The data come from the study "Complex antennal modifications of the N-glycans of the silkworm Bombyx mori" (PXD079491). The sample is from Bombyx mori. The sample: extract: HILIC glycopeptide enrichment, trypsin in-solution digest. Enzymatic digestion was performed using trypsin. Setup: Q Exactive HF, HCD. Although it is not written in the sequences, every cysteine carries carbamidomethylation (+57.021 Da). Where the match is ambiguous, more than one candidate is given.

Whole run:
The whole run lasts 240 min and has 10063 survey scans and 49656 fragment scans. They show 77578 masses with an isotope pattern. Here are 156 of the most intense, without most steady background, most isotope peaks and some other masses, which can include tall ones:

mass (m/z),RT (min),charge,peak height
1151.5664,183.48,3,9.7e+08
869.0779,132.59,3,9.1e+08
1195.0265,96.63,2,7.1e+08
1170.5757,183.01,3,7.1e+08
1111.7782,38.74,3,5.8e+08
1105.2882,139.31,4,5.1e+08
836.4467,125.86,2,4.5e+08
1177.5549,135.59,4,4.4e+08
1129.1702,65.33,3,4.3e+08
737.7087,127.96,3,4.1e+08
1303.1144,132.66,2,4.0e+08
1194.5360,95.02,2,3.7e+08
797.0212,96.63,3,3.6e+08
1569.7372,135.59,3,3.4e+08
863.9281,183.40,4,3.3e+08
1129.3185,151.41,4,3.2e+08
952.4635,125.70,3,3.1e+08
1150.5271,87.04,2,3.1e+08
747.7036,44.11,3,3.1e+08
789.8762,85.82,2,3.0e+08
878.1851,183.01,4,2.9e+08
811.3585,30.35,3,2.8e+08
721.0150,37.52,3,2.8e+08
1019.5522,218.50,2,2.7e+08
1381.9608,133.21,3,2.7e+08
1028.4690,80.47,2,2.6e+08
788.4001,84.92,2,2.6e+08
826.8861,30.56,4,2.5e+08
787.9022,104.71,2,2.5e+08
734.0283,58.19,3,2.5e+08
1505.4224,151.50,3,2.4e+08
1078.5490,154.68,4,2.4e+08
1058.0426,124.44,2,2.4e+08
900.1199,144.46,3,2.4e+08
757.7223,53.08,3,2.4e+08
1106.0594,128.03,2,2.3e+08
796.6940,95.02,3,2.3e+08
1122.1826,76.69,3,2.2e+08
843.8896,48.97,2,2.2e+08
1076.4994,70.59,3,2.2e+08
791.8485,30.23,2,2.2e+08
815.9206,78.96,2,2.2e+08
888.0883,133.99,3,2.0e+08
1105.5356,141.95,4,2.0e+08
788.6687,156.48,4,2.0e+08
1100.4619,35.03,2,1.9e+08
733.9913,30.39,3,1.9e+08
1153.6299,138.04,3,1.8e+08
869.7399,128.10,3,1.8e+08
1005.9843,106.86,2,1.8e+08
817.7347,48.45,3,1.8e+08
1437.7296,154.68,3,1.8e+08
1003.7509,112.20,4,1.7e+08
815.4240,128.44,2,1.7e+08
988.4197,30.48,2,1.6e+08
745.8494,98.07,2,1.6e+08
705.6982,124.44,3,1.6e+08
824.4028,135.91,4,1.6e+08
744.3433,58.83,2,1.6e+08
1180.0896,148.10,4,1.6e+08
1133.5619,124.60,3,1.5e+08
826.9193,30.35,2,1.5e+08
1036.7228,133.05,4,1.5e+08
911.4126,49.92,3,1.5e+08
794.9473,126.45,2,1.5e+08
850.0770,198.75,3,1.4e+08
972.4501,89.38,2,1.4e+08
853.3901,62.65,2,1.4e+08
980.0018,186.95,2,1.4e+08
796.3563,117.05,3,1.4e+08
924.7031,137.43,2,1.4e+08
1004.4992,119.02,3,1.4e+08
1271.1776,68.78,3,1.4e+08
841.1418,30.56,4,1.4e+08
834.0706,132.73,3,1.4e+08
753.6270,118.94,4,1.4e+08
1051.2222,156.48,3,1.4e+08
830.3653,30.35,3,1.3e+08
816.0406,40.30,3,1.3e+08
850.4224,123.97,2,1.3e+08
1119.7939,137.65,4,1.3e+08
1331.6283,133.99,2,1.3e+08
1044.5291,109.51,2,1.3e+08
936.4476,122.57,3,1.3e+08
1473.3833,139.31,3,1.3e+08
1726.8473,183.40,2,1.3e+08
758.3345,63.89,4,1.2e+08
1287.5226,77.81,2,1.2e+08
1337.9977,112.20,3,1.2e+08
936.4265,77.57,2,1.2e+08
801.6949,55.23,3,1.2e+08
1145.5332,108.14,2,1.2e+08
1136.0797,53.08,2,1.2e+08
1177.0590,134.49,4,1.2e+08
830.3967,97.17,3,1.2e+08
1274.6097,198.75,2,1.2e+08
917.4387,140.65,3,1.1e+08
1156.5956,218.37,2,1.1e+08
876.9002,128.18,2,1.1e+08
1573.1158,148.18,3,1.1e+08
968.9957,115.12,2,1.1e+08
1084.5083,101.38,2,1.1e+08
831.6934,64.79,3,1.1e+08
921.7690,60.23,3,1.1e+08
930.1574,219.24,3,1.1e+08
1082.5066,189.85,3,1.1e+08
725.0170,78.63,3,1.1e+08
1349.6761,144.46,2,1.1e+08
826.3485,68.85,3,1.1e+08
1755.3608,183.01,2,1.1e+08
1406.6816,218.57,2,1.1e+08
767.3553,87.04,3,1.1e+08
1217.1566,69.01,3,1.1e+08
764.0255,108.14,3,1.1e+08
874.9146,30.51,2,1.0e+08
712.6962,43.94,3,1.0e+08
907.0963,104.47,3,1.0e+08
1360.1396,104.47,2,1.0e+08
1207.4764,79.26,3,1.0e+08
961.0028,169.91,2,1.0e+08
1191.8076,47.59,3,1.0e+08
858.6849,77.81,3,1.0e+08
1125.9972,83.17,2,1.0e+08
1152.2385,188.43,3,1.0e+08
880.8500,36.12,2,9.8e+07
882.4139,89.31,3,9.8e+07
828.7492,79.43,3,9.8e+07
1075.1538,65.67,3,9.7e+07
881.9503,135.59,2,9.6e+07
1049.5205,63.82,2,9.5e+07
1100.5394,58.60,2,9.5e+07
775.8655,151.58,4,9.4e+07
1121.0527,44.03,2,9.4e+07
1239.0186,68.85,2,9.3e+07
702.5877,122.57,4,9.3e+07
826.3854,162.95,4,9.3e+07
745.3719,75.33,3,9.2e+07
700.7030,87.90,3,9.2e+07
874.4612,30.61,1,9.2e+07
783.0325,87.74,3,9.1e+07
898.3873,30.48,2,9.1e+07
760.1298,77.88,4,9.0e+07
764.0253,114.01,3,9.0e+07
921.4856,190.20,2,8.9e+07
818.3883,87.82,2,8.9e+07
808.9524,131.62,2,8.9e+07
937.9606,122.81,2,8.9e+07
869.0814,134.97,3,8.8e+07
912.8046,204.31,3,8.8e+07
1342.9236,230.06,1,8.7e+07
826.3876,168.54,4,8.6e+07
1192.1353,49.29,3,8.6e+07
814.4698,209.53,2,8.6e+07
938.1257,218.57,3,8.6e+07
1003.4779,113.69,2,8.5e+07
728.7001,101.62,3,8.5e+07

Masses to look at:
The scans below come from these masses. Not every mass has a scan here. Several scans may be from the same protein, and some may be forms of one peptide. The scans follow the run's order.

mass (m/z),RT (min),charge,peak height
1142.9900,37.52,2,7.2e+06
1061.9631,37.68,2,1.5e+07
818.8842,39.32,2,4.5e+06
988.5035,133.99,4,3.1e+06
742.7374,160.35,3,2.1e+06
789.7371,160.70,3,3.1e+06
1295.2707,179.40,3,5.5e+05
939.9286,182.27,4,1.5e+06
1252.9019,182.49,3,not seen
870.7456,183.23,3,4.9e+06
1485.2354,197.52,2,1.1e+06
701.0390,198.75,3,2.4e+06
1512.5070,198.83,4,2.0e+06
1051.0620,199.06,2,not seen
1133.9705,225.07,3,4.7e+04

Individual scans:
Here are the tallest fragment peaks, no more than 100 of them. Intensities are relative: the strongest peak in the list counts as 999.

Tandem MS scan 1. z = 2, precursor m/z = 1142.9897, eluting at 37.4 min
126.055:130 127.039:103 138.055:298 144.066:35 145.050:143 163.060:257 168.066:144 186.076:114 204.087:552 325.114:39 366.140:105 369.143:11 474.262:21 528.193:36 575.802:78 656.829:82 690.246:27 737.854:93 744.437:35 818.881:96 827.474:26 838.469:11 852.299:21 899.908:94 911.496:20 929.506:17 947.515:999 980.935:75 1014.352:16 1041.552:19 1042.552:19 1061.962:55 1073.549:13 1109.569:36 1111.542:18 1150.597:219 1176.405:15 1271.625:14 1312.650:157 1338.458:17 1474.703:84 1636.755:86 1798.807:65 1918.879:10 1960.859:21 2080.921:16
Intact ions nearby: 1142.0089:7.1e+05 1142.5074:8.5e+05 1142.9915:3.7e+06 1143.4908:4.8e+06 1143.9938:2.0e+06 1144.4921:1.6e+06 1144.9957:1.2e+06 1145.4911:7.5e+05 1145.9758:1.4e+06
Call: no reliable match

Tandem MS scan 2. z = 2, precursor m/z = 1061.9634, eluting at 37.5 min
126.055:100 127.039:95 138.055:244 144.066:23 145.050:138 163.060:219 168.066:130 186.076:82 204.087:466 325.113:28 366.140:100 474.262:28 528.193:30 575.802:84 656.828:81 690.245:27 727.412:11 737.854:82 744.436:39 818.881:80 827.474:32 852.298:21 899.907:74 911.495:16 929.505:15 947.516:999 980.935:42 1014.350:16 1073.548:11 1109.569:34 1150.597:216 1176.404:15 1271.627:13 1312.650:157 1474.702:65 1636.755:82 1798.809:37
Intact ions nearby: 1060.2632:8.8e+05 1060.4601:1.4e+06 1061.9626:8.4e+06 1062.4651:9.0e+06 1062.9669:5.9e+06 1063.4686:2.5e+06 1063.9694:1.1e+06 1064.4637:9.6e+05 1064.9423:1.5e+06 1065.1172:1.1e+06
Call: no peptide assigned

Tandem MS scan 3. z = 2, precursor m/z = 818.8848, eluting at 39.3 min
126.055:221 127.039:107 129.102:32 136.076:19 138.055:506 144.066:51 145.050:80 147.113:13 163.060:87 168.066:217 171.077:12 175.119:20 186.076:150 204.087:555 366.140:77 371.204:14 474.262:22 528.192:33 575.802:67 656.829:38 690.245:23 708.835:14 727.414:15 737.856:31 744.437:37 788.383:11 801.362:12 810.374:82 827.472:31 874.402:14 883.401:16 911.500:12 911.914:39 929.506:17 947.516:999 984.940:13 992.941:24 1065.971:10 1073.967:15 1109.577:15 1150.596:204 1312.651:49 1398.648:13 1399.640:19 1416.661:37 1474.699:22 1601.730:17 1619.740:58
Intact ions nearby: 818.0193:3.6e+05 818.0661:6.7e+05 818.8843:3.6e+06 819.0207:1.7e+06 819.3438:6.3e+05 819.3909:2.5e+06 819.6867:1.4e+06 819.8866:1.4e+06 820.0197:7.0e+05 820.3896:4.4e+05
Call: no peptide assigned

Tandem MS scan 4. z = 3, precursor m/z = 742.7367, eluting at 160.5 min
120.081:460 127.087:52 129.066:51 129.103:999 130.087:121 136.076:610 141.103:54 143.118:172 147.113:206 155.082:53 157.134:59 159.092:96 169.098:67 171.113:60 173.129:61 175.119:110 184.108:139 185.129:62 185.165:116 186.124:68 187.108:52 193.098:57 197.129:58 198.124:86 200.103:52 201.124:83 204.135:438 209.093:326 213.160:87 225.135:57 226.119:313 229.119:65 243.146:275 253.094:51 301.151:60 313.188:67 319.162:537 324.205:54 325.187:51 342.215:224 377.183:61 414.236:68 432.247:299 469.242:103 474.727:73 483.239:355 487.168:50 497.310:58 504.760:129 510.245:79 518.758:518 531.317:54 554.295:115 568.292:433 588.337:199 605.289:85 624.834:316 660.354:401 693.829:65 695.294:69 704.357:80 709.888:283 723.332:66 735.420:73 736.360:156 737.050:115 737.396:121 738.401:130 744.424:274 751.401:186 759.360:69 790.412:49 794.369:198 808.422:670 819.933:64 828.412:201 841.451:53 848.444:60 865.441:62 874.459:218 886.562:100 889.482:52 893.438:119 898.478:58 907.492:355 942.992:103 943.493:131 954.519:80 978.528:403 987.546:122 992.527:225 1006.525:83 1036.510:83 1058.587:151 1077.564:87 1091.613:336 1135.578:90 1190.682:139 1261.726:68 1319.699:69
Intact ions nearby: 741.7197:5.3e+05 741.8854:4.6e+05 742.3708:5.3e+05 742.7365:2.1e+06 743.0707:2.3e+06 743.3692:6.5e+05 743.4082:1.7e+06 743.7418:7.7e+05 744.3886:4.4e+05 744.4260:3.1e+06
Call: NKVEELDHAVLAVGYGVLN[+0.9840]GK (confidence 0.99)
Ion assignments:
- y1-H2O, 129.103
- y1-NH3, 130.087
- Y immonium, 136.076
- internal-AV-CO, 143.118
- y1, 147.113
- internal-LA-CO, 157.134
- internal-AV, 171.113
- internal-LA, 185.129
- internal-VL-CO, 185.165
- y2-H2O, 186.124
- y2-NH3, 187.108
- internal-VE-CO, 201.124
- y2, 204.135
- internal-VL, 213.160
- b2-H2O, 225.135
- b2-NH3, 226.119
- internal-VE, 229.119
- b2, 243.146
- internal-DH, 253.094
- y3-H2O, 301.151
- y3, 319.162
- b3-H2O, 324.205
- b3-NH3, 325.187
- b3, 342.215
- internal-VGYG, 377.183
- y4-H2O, 414.236
- y4, 432.247
- b8-NH3++, 474.727
- b8++, 483.239
- b9-NH3++, 510.245
- b9++, 518.758
- y5, 531.317
- b10++, 568.292
- y6, 588.337
- b11++, 624.834
- b12++, 660.354
- b13++, 709.888
- b14++, 738.401
- y7, 751.401
- y8, 808.422
- b15++, 819.933
- b7, 828.412
- b16++, 848.444
- y9, 907.492
- y18++, 942.992
- y18++ M+1, 943.493
- b18++, 954.519
- y10, 978.528
- y19++, 992.527
- b9, 1036.510
- y11, 1091.613
- b10, 1135.578
- y12, 1190.682
- y13, 1261.726
- b12, 1319.699

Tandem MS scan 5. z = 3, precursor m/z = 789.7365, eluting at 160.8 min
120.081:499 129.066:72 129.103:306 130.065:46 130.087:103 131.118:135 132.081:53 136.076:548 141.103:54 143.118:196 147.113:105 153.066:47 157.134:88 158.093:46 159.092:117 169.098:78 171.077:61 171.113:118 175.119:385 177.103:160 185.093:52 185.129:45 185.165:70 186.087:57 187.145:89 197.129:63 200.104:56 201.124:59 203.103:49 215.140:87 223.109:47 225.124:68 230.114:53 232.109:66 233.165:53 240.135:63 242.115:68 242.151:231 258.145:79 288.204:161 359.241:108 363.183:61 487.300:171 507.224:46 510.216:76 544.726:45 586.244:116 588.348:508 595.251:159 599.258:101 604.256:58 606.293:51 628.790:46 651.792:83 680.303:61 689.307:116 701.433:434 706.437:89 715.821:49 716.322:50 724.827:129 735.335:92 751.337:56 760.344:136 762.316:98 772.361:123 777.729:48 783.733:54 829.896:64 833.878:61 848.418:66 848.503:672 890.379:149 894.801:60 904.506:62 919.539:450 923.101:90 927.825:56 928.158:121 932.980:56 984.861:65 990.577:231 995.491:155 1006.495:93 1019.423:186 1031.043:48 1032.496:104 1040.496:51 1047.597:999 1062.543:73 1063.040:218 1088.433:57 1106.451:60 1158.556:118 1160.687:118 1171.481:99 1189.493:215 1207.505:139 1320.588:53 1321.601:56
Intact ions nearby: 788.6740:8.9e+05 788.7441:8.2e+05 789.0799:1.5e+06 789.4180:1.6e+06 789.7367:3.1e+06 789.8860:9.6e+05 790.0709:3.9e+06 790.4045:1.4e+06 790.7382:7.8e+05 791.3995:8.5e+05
Call: GQFHEYQESTIGAAFLTQAIR (confidence 0.99)
Ion assignments:
- F immonium, 120.081
- internal-GA, 129.066
- Y immonium, 136.076
- internal-AI-CO, 157.134
- a2, 158.093
- y1, 175.119
- internal-AI, 185.129
- b2, 186.087
- internal-TI-CO, 187.145
- internal-TI-H2O, 197.129
- internal-QA, 200.104
- internal-TI, 215.140
- internal-TQ, 230.114
- internal-IGA, 242.151
- y2, 288.204
- y3, 359.241
- y4, 487.300
- b8++, 510.216
- b9-H2O++, 544.726
- y5, 588.348
- b10-H2O++, 595.251
- b5, 599.258
- b10++, 604.256
- b11-H2O++, 651.792
- b12-H2O++, 680.303
- b12++, 689.307
- y6, 701.433
- b13-H2O++, 715.821
- b13-H2O++ M+1, 716.322
- b13++, 724.827
- b14-H2O++, 751.337
- b14++, 760.344
- b6, 762.316
- precursor-H2O+++, 783.733
- b15++, 833.878
- y7, 848.503
- b7, 890.379
- y8, 919.539
- y9, 990.577
- b8, 1019.423
- b19++, 1040.496
- y10, 1047.597
- b9, 1106.451
- y11, 1160.687
- b10-H2O, 1189.493
- b10, 1207.505
- b11, 1320.588
- b11 M+1, 1321.601
Further peaks fit a co-eluting peptide: GISYYFLEVECAK (2+), giving y1 147.113, b2 171.113, b3 258.145, y4 507.224, y5 606.293, y6 735.335, y7 848.418, y8 995.491, y9 1158.556

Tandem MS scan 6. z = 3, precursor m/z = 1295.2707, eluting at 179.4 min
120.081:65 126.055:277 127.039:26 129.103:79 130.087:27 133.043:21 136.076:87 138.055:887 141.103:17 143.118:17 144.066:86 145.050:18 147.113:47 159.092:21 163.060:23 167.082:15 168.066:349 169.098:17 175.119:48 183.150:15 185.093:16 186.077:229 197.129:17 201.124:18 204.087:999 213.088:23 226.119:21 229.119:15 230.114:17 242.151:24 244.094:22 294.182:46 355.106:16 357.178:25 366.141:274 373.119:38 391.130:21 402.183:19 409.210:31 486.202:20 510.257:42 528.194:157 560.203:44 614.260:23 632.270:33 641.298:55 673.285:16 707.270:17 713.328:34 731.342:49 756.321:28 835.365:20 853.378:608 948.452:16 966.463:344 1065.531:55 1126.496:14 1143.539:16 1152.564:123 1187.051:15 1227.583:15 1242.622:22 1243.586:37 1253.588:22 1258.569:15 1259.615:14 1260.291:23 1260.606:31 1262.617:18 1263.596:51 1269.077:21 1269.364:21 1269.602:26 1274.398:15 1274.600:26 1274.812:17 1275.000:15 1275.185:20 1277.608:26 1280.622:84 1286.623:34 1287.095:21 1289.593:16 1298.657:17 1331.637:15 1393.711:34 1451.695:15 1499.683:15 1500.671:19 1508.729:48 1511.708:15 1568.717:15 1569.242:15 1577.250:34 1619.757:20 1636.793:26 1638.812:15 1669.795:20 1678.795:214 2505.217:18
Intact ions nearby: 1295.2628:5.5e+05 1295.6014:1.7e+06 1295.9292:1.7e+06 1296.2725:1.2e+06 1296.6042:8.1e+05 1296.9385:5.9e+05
Call: ETCLQVNSTQDQLQDIQSVLPDMTDFK, glycosylated (about 730 Da of glycan, composition uncertain) (confidence 0.90)
Ion assignments:
- F immonium, 120.081
- y1-H2O, 129.103
- y1-NH3, 130.087
- C(cam) immonium, 133.043
- oxonium HexNAc fragment, 138.055
- oxonium HexNAc fragment, 144.066
- y1, 147.113
- oxonium HexNAc-2H2O, 168.066
- oxonium HexNAc-H2O, 186.077
- internal-DI-CO, 201.124
- oxonium HexNAc, 204.087
- b2-H2O, 213.088
- internal-DI, 229.119
- internal-TQ, 230.114
- internal-LQ, 242.151
- internal-QD, 244.094
- y2, 294.182
- internal-DQL, 357.178
- oxonium HexHexNAc, 366.141
- b3-H2O, 373.119
- b3, 391.130
- internal-CLQ, 402.183
- y3, 409.210
- b4-H2O, 486.202
- y4, 510.257
- oxonium Hex2HexNAc, 528.194
- internal-PDMTD, 560.203
- b5-H2O, 614.260
- b5, 632.270
- y5, 641.298
- internal-PDMTDF, 707.270
- b6-H2O, 713.328
- b6, 731.342
- y6, 756.321
- y7-H2O, 835.365
- y7, 853.378
- y8-H2O, 948.452
- y8, 966.463
- y9, 1065.531
- y10, 1152.564
- y11-H2O, 1262.617
- y11-NH3, 1263.596
- y11, 1280.622
- y12, 1393.711
- b13-H2O, 1499.683
- b13-NH3, 1500.671
- y13, 1508.729
- Y0++, 1577.250
- y14-NH3, 1619.757
- y14, 1636.793
- Y1++, 1678.795

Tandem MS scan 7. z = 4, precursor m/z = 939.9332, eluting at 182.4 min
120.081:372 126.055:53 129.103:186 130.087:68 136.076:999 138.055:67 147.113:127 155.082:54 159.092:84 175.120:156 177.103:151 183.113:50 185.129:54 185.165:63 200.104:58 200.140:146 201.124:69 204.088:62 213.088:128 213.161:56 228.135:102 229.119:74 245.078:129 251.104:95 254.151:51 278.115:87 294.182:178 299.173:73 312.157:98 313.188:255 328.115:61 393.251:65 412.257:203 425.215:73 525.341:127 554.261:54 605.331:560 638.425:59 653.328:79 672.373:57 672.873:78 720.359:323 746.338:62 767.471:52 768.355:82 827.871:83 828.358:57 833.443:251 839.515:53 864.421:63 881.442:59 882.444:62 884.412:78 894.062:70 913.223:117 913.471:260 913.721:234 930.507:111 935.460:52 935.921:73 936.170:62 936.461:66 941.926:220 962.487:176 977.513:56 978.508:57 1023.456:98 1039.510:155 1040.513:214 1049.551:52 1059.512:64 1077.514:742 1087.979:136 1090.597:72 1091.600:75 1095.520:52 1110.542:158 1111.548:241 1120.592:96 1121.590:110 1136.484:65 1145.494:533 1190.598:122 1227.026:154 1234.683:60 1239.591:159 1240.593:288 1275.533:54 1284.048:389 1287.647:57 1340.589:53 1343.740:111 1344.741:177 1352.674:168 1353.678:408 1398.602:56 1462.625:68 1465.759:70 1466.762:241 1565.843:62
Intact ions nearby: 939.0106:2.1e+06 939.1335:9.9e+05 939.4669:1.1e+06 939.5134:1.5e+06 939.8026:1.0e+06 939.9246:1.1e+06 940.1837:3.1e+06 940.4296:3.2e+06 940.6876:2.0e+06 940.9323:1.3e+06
Call: GFNSLLGSHYDHYYLDYEDYNIDEIDPDVFK (confidence 0.99)
Ion assignments:
- F immonium, 120.081
- y1-H2O, 129.103
- y1-NH3, 130.087
- Y immonium, 136.076
- y1, 147.113
- a2, 177.103
- internal-SL-H2O, 183.113
- internal-NI-CO, 200.140
- internal-SL, 201.124
- internal-DP, 213.088
- internal-NI, 228.135
- internal-LD, 229.119
- internal-ED, 245.078
- internal-YN, 278.115
- y2, 294.182
- internal-PDV, 312.157
- internal-DPD, 328.115
- y3, 393.251
- y5, 605.331
- y6, 720.359
- b13++, 746.338
- b14++, 827.871
- y7, 833.443
- b15++, 884.412
- b22+++, 894.062
- b16++, 941.926
- y8, 962.487
- b17++, 1023.456
- y9-H2O, 1059.512
- y9, 1077.514
- b18++, 1087.979
- b19-H2O++, 1136.484
- b19++, 1145.494
- y10, 1190.598
- b20++, 1227.026
- b21-NH3++, 1275.533
- b21++, 1284.048
- b22++, 1340.589
- b24++, 1462.625
Further peaks fit a co-eluting peptide: IAQVILEATGLDVESYR (2+), giving y1 175.120, b2 185.129, b3 313.188, b4 412.257, y3 425.215, b5 525.341, y4 554.261, b6 638.425, y5 653.328, b7 767.471, y6 768.355, y7 881.442, y9 1039.510, y10 1110.542, y11 1239.591, y12 1352.674, y13 1465.759

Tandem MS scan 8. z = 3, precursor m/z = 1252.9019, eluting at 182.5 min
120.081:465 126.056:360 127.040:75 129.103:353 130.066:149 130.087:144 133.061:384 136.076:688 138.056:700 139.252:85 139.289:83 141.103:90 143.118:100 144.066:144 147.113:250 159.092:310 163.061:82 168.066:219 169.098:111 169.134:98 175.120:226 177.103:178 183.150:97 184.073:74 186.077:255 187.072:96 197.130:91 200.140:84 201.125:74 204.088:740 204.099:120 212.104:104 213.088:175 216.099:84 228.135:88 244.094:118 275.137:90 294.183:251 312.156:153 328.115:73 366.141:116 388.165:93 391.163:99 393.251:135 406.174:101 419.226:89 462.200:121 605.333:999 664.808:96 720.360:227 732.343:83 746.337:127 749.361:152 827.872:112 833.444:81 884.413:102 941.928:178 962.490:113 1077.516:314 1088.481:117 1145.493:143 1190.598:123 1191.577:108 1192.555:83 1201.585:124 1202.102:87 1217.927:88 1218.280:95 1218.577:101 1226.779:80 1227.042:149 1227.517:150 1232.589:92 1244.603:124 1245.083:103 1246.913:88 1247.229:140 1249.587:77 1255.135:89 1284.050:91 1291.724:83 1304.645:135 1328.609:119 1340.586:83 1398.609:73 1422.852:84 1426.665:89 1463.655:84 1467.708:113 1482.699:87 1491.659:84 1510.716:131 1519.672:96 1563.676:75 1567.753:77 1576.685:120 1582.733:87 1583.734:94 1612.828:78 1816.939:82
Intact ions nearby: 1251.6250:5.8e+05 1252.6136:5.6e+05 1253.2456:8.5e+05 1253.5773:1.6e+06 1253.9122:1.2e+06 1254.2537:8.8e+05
Same neutral mass as scan 7, in a different charge state and at about the same time. The peaks in common include that scan's y2, y3, y5, y6, y7, y8, y9 and y10.
Call: GFNSLLGSHYDHYYLDYEDYNIDEIDPDVFK (confidence 0.99)
Ion assignments:
- F immonium, 120.081
- y1-H2O, 129.103
- y1-NH3, 130.087
- Y immonium, 136.076
- y1, 147.113
- a2, 177.103
- y3++, 197.130
- internal-NI-CO, 200.140
- internal-SL, 201.125
- internal-DP, 213.088
- internal-NI, 228.135
- y2, 294.183
- internal-PDV, 312.156
- internal-DPD, 328.115
- b4-H2O, 388.165
- y3, 393.251
- b4, 406.174
- y5, 605.333
- b12++, 664.808
- y6, 720.360
- b13++, 746.337
- b14++, 827.872
- y7, 833.444
- b15++, 884.413
- b16++, 941.928
- y8, 962.490
- y9, 1077.516
- b19++, 1145.493
- y10, 1190.598
- precursor-NH3+++, 1247.229
- b21++, 1284.050
- y11, 1304.645
- b12, 1328.609
- b22++, 1340.586
- y12, 1467.708
- b13, 1491.659
- b26++, 1576.685
- y13, 1582.733
- y13 M+1, 1583.734

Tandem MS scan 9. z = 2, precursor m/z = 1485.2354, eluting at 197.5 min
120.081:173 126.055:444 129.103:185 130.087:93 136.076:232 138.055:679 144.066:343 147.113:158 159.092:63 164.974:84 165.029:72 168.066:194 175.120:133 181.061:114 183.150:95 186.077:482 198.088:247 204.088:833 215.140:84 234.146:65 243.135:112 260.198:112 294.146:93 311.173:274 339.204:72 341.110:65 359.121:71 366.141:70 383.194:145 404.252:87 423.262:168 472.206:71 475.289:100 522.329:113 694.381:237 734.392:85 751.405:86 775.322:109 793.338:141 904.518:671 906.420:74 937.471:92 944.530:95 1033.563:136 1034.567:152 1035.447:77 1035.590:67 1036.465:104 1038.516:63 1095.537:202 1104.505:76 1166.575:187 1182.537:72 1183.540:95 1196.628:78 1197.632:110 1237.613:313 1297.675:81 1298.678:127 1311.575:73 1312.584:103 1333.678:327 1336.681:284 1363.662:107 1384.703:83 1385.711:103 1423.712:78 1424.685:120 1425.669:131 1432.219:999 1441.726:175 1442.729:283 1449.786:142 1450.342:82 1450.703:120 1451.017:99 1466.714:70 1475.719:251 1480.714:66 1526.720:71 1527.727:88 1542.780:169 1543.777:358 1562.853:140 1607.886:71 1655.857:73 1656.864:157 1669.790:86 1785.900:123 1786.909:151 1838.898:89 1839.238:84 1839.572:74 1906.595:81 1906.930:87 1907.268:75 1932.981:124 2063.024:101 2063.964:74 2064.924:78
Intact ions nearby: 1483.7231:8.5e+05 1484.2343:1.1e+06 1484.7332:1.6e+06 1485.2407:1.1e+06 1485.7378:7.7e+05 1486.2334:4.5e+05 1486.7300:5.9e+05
Call: no confident match
Several fragments fit a peptide of similar m/z: IEGGDSSFLEFEITGSTYEPIGDVYLK (2+), giving y1 147.113, b2 243.135, y2 260.198, y3 423.262, b5 472.206, y4 522.329, y6 694.381, b8 793.338, y8 904.518, b9 906.420, y9 1033.563, b11 1182.537, y11 1297.675, b12 1311.575, y12 1384.703, y13 1441.726, y15 1655.857

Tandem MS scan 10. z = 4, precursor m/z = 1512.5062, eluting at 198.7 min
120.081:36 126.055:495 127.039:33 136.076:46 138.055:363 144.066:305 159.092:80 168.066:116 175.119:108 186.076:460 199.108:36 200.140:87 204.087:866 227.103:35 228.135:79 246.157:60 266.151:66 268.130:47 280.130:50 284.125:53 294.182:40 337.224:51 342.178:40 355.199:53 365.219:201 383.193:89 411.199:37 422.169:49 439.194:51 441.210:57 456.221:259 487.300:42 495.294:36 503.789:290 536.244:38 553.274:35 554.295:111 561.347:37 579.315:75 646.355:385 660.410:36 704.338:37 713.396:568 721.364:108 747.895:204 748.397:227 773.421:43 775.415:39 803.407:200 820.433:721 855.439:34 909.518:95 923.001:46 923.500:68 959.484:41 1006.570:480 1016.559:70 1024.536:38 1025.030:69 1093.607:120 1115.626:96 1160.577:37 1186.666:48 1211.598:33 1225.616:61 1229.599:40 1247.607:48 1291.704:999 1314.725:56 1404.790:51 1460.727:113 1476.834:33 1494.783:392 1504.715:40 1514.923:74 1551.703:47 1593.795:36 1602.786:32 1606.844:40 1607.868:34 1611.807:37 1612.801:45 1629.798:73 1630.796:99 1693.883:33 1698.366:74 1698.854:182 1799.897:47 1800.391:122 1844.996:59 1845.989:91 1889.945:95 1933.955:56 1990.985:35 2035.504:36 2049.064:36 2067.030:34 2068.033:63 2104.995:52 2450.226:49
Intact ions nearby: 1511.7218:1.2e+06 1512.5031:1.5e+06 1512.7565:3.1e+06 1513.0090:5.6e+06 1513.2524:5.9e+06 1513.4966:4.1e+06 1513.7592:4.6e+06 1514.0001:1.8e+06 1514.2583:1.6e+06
Call: unassigned

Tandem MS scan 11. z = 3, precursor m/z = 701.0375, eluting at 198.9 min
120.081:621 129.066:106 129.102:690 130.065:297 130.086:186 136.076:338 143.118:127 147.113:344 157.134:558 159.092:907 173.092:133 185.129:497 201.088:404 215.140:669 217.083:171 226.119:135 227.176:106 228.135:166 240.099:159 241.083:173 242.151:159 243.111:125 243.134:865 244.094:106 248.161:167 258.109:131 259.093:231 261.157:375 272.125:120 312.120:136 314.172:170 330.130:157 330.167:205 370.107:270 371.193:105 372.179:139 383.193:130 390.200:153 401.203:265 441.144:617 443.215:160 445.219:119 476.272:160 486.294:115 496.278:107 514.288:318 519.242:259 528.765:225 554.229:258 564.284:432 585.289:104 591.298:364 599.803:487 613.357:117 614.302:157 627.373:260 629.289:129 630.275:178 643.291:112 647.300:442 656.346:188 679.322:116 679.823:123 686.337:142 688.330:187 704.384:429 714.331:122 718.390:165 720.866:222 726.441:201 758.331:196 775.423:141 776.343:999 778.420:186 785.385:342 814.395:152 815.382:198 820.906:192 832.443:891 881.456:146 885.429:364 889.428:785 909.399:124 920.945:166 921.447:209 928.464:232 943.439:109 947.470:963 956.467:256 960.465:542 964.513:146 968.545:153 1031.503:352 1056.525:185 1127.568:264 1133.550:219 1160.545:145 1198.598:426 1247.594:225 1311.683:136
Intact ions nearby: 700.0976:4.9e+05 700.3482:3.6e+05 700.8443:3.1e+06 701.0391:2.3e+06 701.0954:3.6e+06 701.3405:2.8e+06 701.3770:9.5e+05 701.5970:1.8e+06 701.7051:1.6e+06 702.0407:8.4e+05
Call: LASEILVQNWDGALDDLTK (confidence 0.99)
Ion assignments:
- y1-H2O, 129.102
- y1-NH3, 130.086
- y1, 147.113
- a2, 157.134
- W immonium, 159.092
- b2, 185.129
- internal-GAL, 242.151
- internal-DGA, 244.094
- y2, 248.161
- internal-SEI, 330.167
- b4-H2O, 383.193
- b4, 401.203
- y4, 476.272
- a5, 486.294
- b5-H2O, 496.278
- b5, 514.288
- y5, 591.298
- b6, 627.373
- y12-H2O++, 679.322
- y12-NH3++, 679.823
- y12++, 688.330
- y6, 704.384
- b7, 726.441
- y7, 775.423
- y8, 832.443
- y9, 947.470
- b9, 968.545
- y10, 1133.550
- y11, 1247.594
Further peaks fit a co-eluting peptide: LEAEKDELQAALEEAEAALEQEENK (4+), giving b2 243.134, y2 261.157, b3 314.172, y3 390.200, b4 443.215, y4 519.242, y5 647.300, b6 686.337, y6 776.343, b7 815.382, y7 889.428, b8 928.464, y8 960.465, y9 1031.503, b9 1056.525, b10 1127.568, y10 1160.545, b11 1198.598, b12 1311.683

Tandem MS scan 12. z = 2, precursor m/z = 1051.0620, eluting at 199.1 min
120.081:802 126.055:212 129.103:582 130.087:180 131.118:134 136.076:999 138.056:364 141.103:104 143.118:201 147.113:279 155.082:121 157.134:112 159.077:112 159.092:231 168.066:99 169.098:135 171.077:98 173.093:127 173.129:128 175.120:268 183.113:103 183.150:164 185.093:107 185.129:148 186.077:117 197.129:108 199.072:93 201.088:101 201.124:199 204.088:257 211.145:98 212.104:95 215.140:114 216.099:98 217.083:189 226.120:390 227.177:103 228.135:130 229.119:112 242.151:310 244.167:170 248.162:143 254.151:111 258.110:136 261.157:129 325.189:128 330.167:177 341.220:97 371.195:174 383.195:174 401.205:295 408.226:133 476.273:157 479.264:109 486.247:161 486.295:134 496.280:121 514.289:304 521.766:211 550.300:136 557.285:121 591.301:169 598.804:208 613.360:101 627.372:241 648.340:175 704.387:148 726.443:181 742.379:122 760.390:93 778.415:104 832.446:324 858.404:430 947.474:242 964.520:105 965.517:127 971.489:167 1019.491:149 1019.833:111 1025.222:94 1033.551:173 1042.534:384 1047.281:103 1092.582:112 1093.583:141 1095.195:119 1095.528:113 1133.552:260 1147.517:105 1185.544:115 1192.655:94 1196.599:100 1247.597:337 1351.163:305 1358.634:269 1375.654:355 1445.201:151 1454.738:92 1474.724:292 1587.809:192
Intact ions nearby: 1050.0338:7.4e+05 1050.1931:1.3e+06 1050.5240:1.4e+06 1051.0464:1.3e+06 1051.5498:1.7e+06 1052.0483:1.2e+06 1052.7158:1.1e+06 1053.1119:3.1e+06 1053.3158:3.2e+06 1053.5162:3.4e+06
Same neutral mass as scan 11, at another charge and at about the same time. Recurring here: scan 11's y2, y4, y5, y6, y8, y9, y10 and y11.
Call: LASEILVQNWDGALDDLTK (confidence 0.99)
Ion assignments:
- y1-H2O, 129.103
- y1-NH3, 130.087
- y1, 147.113
- a2, 157.134
- W immonium, 159.092
- b2, 185.129
- a3, 244.167
- y2, 248.162
- b3-H2O, 254.151
- internal-SEI, 330.167
- internal-LVQ, 341.220
- b4-H2O, 383.195
- b4, 401.205
- y4, 476.273
- a5, 486.295
- b5-H2O, 496.280
- b5, 514.289
- y5, 591.301
- b6, 627.372
- y6, 704.387
- b7, 726.443
- y8, 832.446
- y9, 947.474
- precursor-NH3++, 1042.534
- y10, 1133.552
- y11, 1247.597
- y12-NH3, 1358.634
- y12, 1375.654
- y13, 1474.724
- y14, 1587.809
Further peaks fit a co-eluting peptide: IQEFEDFVQSVDIAAFNK (2+), giving b2 242.151, y2 261.157, b3 371.195, y3 408.226, y4 479.264, y5 550.300, y7 778.415, y9 964.520

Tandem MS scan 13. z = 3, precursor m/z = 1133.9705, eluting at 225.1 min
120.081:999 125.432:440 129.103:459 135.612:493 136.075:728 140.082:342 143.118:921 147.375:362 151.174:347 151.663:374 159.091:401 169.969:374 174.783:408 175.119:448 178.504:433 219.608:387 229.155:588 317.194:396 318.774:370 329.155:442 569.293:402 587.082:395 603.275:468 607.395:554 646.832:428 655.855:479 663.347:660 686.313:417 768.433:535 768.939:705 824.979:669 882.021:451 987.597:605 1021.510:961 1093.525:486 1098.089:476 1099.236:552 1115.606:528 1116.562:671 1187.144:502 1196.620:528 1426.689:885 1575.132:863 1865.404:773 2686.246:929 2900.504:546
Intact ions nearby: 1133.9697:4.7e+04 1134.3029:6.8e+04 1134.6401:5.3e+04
Call: NYGNFQVILFIILLLLVYFSENINELAAR (confidence 0.60)
Ion assignments:
- F immonium, 120.081
- Y immonium, 136.075
- y1, 175.119
- y3, 317.194
- y7-H2O, 768.433
- y10, 1116.562
- b10, 1196.620
- y12, 1426.689

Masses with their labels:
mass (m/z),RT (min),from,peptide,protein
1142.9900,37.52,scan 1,unassigned,-
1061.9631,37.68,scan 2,unassigned,-
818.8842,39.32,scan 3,unassigned,-
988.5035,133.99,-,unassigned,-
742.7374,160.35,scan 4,NKVEELDHAVLAVGYGVLN[+0.9840]GK,Counting factor associated protein D (A0A8R2HQW9)
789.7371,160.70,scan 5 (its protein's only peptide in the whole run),GQFHEYQESTIGAAFLTQAIR,small monomeric GTPase (Q19N36) (rests on one peptide)
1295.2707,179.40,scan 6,"ETCLQVNSTQDQLQDIQSVLPDMTDFK, glycosylated (about 730 Da of glycan, composition uncertain)",Counting factor associated protein D (A0A8R2HQW9)
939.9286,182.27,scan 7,GFNSLLGSHYDHYYLDYEDYNIDEIDPDVFK,Counting factor associated protein D (A0A8R2HQW9)
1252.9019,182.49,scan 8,GFNSLLGSHYDHYYLDYEDYNIDEIDPDVFK,Counting factor associated protein D (A0A8R2HQW9)
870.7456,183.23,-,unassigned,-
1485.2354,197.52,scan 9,unassigned,-
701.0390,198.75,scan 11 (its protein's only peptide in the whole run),LASEILVQNWDGALDDLTK,eIF3-S6 (rests on one peptide)
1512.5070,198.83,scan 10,unassigned,-
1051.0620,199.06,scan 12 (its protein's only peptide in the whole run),LASEILVQNWDGALDDLTK,eIF3-S6 (rests on one peptide)
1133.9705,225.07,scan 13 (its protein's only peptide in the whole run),NYGNFQVILFIILLLLVYFSENINELAAR (uncertain),"Transmembrane protein 18 (A0A8R2ASA9), if the peptide is right (rests on one peptide)"

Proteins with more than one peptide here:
- Scans 4, 6, 7 and 8: 3 peptides of Counting factor associated protein D (A0A8R2HQW9). These scans cover residues 115-141, 194-224 and 511-531 of its 570 residues.